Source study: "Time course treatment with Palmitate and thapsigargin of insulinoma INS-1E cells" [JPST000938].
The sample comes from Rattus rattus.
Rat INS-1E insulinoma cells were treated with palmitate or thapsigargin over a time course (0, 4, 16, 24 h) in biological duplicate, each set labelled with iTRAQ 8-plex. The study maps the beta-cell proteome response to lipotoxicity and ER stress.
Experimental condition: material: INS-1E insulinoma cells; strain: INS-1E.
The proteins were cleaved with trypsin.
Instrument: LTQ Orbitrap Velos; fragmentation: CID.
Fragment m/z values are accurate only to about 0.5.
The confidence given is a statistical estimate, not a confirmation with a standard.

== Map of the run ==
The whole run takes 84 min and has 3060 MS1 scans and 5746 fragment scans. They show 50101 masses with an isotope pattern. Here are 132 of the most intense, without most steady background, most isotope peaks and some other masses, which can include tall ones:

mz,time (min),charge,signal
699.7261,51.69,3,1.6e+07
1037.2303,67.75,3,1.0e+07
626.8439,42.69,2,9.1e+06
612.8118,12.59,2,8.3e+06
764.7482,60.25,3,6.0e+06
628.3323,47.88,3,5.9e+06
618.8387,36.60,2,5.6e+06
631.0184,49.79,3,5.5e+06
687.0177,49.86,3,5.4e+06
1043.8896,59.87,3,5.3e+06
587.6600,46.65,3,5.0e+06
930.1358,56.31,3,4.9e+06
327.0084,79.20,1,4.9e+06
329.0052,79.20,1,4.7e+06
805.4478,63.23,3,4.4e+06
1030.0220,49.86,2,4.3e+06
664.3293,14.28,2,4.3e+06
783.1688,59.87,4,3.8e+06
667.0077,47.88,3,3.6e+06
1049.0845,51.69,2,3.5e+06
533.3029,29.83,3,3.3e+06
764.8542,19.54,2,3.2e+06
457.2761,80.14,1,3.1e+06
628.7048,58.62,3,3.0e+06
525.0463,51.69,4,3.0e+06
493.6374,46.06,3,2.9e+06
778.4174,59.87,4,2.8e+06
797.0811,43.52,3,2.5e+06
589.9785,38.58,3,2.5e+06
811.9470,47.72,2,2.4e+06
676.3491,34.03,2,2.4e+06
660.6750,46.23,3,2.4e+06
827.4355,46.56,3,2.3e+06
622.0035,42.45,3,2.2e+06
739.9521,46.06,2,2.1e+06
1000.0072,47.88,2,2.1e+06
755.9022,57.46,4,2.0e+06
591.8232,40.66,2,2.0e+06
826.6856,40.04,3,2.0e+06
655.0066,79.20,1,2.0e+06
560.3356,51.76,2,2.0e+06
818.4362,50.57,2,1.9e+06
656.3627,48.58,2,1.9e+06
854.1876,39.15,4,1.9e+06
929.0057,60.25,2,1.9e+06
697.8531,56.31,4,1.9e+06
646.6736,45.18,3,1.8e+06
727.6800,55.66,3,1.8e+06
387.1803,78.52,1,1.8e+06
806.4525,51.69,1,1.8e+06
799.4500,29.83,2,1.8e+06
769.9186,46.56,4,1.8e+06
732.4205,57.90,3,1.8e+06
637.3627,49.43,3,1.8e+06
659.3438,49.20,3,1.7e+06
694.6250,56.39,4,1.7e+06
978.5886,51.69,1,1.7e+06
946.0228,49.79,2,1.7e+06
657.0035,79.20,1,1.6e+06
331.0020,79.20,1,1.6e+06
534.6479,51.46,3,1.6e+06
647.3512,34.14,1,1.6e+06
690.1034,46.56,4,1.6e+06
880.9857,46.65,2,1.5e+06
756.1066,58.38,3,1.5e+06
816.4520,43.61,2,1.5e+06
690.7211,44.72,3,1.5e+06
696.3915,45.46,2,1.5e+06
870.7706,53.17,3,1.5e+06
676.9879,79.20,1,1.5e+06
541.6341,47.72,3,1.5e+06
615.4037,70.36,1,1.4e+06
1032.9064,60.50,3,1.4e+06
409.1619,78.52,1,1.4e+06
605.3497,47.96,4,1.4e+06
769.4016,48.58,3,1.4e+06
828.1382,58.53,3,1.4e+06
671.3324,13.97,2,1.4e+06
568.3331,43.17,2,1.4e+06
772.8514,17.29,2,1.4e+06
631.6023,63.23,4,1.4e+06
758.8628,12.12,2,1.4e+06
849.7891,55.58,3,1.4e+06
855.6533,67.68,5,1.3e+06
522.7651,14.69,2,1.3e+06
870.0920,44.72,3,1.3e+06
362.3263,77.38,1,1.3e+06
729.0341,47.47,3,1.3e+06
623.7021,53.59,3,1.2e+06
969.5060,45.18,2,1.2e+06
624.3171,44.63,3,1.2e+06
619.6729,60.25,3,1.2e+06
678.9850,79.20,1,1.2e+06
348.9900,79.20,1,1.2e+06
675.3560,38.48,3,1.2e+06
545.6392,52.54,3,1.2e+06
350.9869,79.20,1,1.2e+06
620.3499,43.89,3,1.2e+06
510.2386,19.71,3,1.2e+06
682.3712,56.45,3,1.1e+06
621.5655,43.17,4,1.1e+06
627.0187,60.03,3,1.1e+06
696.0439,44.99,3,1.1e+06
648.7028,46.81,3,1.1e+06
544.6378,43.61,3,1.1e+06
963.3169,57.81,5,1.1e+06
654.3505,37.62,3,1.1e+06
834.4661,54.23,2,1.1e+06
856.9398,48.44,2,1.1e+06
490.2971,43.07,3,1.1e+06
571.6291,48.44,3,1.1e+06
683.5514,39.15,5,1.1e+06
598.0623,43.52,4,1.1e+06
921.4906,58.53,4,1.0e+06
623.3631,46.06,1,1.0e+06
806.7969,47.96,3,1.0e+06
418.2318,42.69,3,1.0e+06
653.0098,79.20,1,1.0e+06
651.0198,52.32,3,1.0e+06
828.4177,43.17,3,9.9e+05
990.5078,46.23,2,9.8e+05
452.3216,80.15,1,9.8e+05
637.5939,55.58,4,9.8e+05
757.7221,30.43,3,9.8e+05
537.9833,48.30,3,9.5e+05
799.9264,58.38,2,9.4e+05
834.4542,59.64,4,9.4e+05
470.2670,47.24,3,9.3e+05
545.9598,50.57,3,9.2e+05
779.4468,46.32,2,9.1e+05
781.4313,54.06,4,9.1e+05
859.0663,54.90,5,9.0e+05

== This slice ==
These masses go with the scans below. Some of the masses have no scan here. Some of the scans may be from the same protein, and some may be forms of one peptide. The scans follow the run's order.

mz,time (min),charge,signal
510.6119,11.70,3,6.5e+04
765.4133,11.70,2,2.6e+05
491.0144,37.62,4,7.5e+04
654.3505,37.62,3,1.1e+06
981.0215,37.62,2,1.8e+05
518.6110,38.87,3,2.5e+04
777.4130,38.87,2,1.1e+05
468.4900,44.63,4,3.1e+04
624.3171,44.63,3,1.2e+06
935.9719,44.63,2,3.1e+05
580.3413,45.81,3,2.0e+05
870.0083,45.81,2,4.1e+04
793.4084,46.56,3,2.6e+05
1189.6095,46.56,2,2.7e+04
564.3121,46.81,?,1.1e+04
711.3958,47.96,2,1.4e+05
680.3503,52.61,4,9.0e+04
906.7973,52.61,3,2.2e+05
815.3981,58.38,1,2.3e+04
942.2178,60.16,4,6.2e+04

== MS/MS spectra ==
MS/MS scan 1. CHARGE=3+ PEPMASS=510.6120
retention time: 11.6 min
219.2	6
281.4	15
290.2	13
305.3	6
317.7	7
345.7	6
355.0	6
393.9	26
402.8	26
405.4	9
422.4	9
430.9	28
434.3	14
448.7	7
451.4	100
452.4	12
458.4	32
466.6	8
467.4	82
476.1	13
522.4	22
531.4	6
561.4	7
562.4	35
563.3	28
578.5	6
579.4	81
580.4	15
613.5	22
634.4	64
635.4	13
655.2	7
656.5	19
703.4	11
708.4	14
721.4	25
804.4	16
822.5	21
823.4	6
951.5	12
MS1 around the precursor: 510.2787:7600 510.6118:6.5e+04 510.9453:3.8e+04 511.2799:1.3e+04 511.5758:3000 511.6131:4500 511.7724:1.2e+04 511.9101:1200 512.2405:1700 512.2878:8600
Best hit: (itraq8)-EEASTEQK(itraq8)
Certainty: 0.99
Other candidates: none found
Peaks accounted for: 451.4 = y1, 579.4 = y2, 290.2 = y2++, 708.4 = y3, 355.0 = y3++, 405.4 = y4++, 448.7 = y5++, 434.3 = b1, 634.4 = b3, 317.7 = b3++, 721.4 = b4, 822.5 = b5, 951.5 = b6, 561.4 = y2-H2O, 562.4 = y2-NH3, 703.4 = b4-H2O, 804.4 = b5-H2O, 402.8 = b5-H2O++, 467.4 = b6-H2O++, 531.4 = b7-H2O++, 452.4 = y1 13C, 580.4 = y2 13C, 635.4 = b3 13C, 823.4 = b5 13C

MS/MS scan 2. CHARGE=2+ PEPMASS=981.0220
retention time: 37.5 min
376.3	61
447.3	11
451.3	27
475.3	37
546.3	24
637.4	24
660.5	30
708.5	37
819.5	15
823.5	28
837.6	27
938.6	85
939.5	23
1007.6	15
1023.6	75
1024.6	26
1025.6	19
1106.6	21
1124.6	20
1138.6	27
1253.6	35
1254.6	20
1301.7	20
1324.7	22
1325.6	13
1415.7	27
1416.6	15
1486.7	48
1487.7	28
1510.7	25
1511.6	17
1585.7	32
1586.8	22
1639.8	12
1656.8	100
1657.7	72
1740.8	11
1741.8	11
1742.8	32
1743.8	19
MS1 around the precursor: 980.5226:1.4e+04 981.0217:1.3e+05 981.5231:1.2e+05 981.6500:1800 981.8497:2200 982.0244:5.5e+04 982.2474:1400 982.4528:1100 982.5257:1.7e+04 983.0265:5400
Best hit: (itraq8)-AVANYDSVEAGEK(itraq8)
Certainty: 0.99
Other candidates: none found
Peaks accounted for: 451.3 = y1, 637.4 = y3, 708.5 = y4, 837.6 = y5, 1023.6 = y7, 1138.6 = y8, 1301.7 = y9, 1415.7 = y10, 1486.7 = y11, 1585.7 = y12, 376.3 = b1, 475.3 = b2, 546.3 = b3, 660.5 = b4, 823.5 = b5, 938.6 = b6, 1025.6 = b7, 1124.6 = b8, 1253.6 = b9, 1324.7 = b10, 1510.7 = b12, 819.5 = y5-H2O, 1007.6 = b7-H2O, 1106.6 = b8-H2O, 447.3 = a2, 939.5 = b6 13C, 1024.6 = y7 13C, 1254.6 = b9 13C, 1325.6 = b10 13C, 1416.6 = y10 13C, 1487.7 = y11 13C, 1511.6 = b12 13C, 1586.8 = y12 13C

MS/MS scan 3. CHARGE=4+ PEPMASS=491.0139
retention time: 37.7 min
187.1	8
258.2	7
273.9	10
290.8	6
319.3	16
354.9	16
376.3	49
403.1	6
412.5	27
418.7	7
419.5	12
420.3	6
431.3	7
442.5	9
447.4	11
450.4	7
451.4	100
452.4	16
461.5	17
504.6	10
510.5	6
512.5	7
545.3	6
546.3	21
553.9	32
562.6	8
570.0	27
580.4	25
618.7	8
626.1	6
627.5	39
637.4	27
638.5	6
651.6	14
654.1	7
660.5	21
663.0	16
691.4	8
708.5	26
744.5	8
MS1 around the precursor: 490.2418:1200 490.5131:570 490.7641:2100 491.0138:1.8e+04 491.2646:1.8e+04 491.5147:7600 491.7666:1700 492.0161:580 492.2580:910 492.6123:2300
The same neutral mass as scan 2, at another charge and at about the same time. Shared peaks include scan 2's b1, b3, b4, y1, y3 and y4.
Best hit: (itraq8)-AVANYDSVEAGEK(itraq8)
Certainty: 0.99
Other candidates: none found
Peaks accounted for: 451.4 = y1, 580.4 = y2, 290.8 = y2++, 637.4 = y3, 319.3 = y3++, 708.5 = y4, 354.9 = y4++, 419.5 = y5++, 512.5 = y7++, 570.0 = y8++, 651.6 = y9++, 376.3 = b1, 546.3 = b3, 660.5 = b4, 627.5 = b9++, 663.0 = b10++, 504.6 = b7-H2O++, 553.9 = b8-H2O++, 654.1 = b10-H2O++, 447.4 = a2, 691.4 = b11++ or y4-NH3, 452.4 = y1 13C, 638.5 = y3 13C

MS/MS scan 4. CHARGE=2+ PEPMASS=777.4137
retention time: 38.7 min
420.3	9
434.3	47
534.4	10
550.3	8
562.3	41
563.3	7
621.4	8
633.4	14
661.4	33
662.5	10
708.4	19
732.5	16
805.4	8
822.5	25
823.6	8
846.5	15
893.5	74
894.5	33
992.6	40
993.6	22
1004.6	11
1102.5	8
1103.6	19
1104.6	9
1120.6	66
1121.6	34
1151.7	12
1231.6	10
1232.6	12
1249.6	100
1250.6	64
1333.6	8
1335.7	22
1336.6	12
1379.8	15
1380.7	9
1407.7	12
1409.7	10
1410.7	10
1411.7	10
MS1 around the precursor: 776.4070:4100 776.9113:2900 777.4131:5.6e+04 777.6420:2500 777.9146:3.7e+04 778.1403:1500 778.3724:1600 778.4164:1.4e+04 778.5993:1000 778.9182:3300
Best hit: (itraq8)-EQVANSAFVER
Certainty: 0.99
Other candidates: none found
Peaks accounted for: 550.3 = y4, 621.4 = y5, 708.4 = y6, 822.5 = y7, 893.5 = y8, 992.6 = y9, 1120.6 = y10, 434.3 = b1, 562.3 = b2, 661.4 = b3, 732.5 = b4, 846.5 = b5, 1004.6 = b7, 1151.7 = b8, 1379.8 = b10, 805.4 = y7-NH3, 1102.5 = y10-H2O, 1103.6 = y10-NH3, 534.4 = a2, 633.4 = a3, 563.3 = b2 13C, 662.5 = b3 13C, 823.6 = y7 13C, 894.5 = y8 13C, 993.6 = y9 13C, 1104.6 = y10-NH3 13C, 1121.6 = y10 13C, 1380.7 = b10 13C

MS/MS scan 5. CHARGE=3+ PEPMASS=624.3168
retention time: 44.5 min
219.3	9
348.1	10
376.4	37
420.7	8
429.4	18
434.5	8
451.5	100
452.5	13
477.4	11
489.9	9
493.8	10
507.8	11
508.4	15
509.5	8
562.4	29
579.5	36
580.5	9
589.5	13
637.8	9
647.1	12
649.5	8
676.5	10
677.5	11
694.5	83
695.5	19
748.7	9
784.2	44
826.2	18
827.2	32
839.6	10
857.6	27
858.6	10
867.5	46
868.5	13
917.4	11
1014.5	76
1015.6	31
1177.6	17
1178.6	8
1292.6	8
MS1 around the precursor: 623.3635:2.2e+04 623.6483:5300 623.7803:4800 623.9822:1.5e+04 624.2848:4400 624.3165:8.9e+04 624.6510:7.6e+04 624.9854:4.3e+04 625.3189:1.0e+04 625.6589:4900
Best hit: (itraq8)-ATGDW(diox)FYDQK(itraq8)
Certainty: 0.90
Other candidates: none found
Peaks accounted for: 451.5 = y1, 579.5 = y2, 694.5 = y3, 348.1 = y3++, 857.6 = y4, 429.4 = y4++, 748.7 = y9++, 376.4 = b1, 477.4 = b2, 649.5 = b4, 867.5 = b5, 1014.5 = b6, 507.8 = b6++, 1177.6 = b7, 589.5 = b7++, 1292.6 = b8, 647.1 = b8++, 562.4 = y2-NH3, 676.5 = y3-H2O, 677.5 = y3-NH3, 839.6 = y4-H2O, 637.8 = b8-H2O++, 452.5 = y1 13C, 580.5 = y2 13C, 695.5 = y3 13C, 858.6 = y4 13C, 868.5 = b5 13C, 1015.6 = b6 13C, 1178.6 = b7 13C

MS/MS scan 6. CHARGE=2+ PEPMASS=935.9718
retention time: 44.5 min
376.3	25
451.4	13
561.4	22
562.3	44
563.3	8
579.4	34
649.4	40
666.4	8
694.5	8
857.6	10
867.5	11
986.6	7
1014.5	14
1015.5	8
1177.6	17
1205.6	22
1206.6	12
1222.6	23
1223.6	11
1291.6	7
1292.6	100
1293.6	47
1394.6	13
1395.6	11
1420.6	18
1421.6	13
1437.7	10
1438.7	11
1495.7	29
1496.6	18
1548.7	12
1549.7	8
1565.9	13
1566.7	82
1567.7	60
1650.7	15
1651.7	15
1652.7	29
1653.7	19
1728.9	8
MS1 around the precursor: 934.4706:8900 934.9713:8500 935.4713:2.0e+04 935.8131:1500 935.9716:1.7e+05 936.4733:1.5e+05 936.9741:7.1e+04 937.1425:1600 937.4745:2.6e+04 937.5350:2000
The same neutral mass as scan 5, in a different charge state and at about the same time. Shared peaks include that scan's b5, b6, b7, b8, y1, y2, y3 and y4.
Best hit: (itraq8)-ATGDW(diox)FYDQK(itraq8)
Certainty: 0.90
Other candidates: none found
Peaks accounted for: 451.4 = y1, 579.4 = y2, 694.5 = y3, 857.6 = y4, 1222.6 = y6, 1394.6 = y8, 1495.7 = y9, 376.3 = b1, 649.4 = b4, 867.5 = b5, 1014.5 = b6, 1177.6 = b7, 1292.6 = b8, 1420.6 = b9, 561.4 = y2-H2O, 562.3 = y2-NH3, 1205.6 = y6-NH3, 563.3 = y2-NH3 13C, 1015.5 = b6 13C, 1206.6 = y6-NH3 13C, 1223.6 = y6 13C, 1293.6 = b8 13C, 1395.6 = y8 13C, 1421.6 = b9 13C, 1496.6 = y9 13C

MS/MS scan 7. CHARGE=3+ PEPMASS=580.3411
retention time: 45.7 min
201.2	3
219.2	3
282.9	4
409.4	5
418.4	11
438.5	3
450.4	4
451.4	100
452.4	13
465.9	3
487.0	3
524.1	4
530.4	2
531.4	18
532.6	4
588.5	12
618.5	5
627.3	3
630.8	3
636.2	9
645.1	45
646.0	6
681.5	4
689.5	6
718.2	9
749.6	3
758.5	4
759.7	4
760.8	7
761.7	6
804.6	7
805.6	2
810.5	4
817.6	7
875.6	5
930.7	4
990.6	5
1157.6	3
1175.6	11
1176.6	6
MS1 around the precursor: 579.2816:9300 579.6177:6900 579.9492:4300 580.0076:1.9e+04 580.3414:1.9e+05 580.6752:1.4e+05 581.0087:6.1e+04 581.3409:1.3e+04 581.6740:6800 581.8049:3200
Best hit: (itraq8)-LLSADADGQIK(itraq8)
Certainty: 0.99
Other candidates: none found
Peaks accounted for: 451.4 = y1, 282.9 = y2++, 749.6 = y4, 418.4 = b1, 531.4 = b2, 618.5 = b3, 689.5 = b4, 804.6 = b5, 875.6 = b6, 438.5 = b6++, 990.6 = b7, 1175.6 = b9, 588.5 = b9++, 645.1 = b10++, 487.0 = b7-H2O++, 1157.6 = b9-H2O, 636.2 = b10-H2O++, 452.4 = y1 13C, 532.6 = b2 13C, 805.6 = b5 13C, 1176.6 = b9 13C

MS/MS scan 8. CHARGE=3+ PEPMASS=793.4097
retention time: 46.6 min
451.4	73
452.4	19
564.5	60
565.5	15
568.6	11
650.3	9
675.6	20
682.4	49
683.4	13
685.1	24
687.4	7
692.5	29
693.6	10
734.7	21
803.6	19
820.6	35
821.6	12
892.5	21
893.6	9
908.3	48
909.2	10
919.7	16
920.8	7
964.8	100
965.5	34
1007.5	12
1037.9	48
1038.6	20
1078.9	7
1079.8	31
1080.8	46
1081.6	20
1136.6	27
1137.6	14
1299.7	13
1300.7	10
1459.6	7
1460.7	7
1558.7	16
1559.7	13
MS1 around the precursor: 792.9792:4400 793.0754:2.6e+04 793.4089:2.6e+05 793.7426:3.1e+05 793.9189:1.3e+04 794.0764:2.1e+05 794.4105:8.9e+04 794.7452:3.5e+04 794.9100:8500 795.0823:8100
Best hit: (itraq8)-M(ox)TEPIDEYC(cam)VQQLK(itraq8)
Certainty: 0.95
Other candidates: (itraq8)-MTEP(ox)IDEYC(cam)VQQLK(itraq8) (confidence 0.05)
The fragments leave the site open.
Fragments explained for the leading candidate: 451.4 = y1, 564.5 = y2, 692.5 = y3, 820.6 = y4, 919.7 = y5, 1079.8 = y6, 682.4 = b3, 892.5 = b5, 1007.5 = b6, 1136.6 = b7, 1299.7 = b8, 650.3 = b8++, 1459.6 = b9, 1558.7 = b10, 908.3 = b12++, 964.8 = b13++, 675.6 = y3-NH3, 803.6 = y4-NH3, 565.5 = y2 13C, 683.4 = b3 13C, 693.6 = y3 13C, 821.6 = y4 13C, 893.6 = b5 13C, 920.8 = y5 13C, 1137.6 = b7 13C, 1300.7 = b8 13C, 1460.7 = b9 13C, 1559.7 = b10 13C

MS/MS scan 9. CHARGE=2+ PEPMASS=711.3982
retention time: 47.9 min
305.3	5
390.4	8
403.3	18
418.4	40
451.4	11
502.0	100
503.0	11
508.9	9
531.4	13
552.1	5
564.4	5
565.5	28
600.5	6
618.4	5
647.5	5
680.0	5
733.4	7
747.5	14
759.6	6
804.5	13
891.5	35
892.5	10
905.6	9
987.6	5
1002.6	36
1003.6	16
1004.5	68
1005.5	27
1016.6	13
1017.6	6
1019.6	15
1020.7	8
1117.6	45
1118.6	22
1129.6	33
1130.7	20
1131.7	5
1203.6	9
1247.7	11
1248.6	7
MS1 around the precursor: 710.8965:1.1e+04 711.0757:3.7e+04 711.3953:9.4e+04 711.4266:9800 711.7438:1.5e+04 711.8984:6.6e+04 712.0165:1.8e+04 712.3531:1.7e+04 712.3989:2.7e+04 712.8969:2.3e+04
Best hit: (itraq8)-ILSATNDLDR
Certainty: 0.99
Other candidates: none found
Peaks accounted for: 403.3 = y3, 733.4 = y6, 804.5 = y7, 891.5 = y8, 1004.5 = y9, 418.4 = b1, 531.4 = b2, 618.4 = b3, 1019.6 = b7, 1247.7 = b9, 987.6 = y9-NH3, 600.5 = b3-H2O, 1002.6 = b7-NH3, 390.4 = a1, 892.5 = y8 13C, 1003.6 = b7-NH3 13C, 1005.5 = y9 13C, 1020.7 = b7 13C, 1248.6 = b9 13C

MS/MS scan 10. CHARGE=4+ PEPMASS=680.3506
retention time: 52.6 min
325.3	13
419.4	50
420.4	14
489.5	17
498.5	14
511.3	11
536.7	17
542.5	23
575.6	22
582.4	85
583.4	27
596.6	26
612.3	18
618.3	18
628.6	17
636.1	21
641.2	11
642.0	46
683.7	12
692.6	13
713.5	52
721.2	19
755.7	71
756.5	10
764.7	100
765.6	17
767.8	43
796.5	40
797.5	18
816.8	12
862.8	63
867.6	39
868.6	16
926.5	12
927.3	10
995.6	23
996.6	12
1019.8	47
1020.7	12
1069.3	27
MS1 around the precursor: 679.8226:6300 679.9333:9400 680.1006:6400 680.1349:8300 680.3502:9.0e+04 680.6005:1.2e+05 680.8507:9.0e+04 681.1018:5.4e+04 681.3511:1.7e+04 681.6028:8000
Best hit: (itraq8)-LDDGHLNNSLGSPVQADVYFPR
Certainty: 0.99
Other candidates: none found
Peaks accounted for: 419.4 = y3, 582.4 = y4, 796.5 = y6, 867.6 = y7, 995.6 = y8, 498.5 = y8++, 596.6 = y10++, 636.1 = b9++, 692.6 = b10++, 721.2 = b11++, 764.7 = b12++, 862.8 = b14++, 926.5 = b15++, 1019.8 = b17++, 1069.3 = b18++, 755.7 = b12-H2O++, 420.4 = y3 13C, 583.4 = y4 13C, 797.5 = y6 13C, 868.6 = y7 13C, 996.6 = y8 13C

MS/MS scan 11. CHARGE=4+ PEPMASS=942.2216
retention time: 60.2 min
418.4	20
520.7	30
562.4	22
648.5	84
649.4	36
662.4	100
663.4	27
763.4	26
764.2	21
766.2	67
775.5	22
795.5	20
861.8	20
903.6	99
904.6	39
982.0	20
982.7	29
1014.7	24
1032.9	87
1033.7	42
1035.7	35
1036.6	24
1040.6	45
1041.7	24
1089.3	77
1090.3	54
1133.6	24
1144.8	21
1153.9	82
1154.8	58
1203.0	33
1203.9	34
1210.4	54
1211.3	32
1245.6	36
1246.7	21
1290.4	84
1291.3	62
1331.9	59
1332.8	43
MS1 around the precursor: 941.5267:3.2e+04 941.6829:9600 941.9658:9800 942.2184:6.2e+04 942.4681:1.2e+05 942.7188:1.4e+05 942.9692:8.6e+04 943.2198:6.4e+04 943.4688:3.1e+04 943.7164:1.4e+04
Best hit: (itraq8)-LEDLQHM(ox)C(cam)LELTVW(diox)DREPLASNDFLGGVR
Certainty: 0.85
Other candidates: none found
Peaks accounted for: 648.5 = y6, 763.4 = y7, 1245.6 = y12, 766.2 = y14++, 982.0 = y17++, 1032.9 = y18++, 1089.3 = y19++, 1153.9 = y20++, 1210.4 = y21++, 1290.4 = y22++, 418.4 = b1, 662.4 = b3, 775.5 = b4, 903.6 = b5, 1040.6 = b6, 795.5 = b10++, 1144.8 = y20-H2O++, 1035.7 = y26+++ or y10, 649.4 = y6 13C, 663.4 = b3 13C, 904.6 = b5 13C, 1041.7 = b6 13C, 1246.7 = y12 13C

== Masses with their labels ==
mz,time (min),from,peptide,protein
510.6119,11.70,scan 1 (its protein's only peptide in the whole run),(itraq8)-EEASTEQK(itraq8),Slc2a2 (rests on one peptide)
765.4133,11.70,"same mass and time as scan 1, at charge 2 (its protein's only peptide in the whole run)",(itraq8)-EEASTEQK(itraq8),Slc2a2 (rests on one peptide)
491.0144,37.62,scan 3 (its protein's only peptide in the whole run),(itraq8)-AVANYDSVEAGEK(itraq8),Hsd17b4 (rests on one peptide)
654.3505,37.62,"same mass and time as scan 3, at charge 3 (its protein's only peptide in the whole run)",(itraq8)-AVANYDSVEAGEK(itraq8),Hsd17b4 (rests on one peptide)
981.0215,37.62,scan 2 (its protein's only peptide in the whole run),(itraq8)-AVANYDSVEAGEK(itraq8),Hsd17b4 (rests on one peptide)
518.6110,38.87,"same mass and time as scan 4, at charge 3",(itraq8)-EQVANSAFVER,Hsp90ab1
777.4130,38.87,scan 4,(itraq8)-EQVANSAFVER,Hsp90ab1
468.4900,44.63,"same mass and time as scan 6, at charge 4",(itraq8)-ATGDW(diox)FYDQK(itraq8),Sytl4
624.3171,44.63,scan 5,(itraq8)-ATGDW(diox)FYDQK(itraq8),Sytl4
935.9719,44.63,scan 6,(itraq8)-ATGDW(diox)FYDQK(itraq8),Sytl4
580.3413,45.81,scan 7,(itraq8)-LLSADADGQIK(itraq8),Med16
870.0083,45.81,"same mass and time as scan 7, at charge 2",(itraq8)-LLSADADGQIK(itraq8),Med16
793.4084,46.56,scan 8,(itraq8)-M(ox)TEPIDEYC(cam)VQQLK(itraq8) (site uncertain),Hsp90ab1
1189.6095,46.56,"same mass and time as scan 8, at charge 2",(itraq8)-M(ox)TEPIDEYC(cam)VQQLK(itraq8) (site uncertain),Hsp90ab1
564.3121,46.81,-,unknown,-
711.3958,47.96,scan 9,(itraq8)-ILSATNDLDR,Med16
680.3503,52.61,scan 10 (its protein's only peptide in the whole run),(itraq8)-LDDGHLNNSLGSPVQADVYFPR,Lgalsl (rests on one peptide)
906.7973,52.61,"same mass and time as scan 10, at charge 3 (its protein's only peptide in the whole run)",(itraq8)-LDDGHLNNSLGSPVQADVYFPR,Lgalsl (rests on one peptide)
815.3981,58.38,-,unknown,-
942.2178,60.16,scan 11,(itraq8)-LEDLQHM(ox)C(cam)LELTVW(diox)DREPLASNDFLGGVR,Sytl4

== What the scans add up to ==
- Scans 4 and 8: 2 peptides of Heat shock protein HSP 90-beta (Hsp90ab1, P34058, Rattus norvegicus). These scans cover residues 492-502 and 513-526 of its 724 residues.
- Scans 5, 6 and 11: 2 peptides of Synaptotagmin-like protein 4 (Sytl4, Q8VHQ7, Rattus norvegicus). These scans cover residues 114-123 and 590-618 of its 672 residues.
- Scans 7 and 9: 2 peptides of Mediator of RNA polymerase II transcription subunit 16 (Med16, A6K8V2, Rattus norvegicus). These scans cover residues 121-131 and 366-375 of its 865 residues.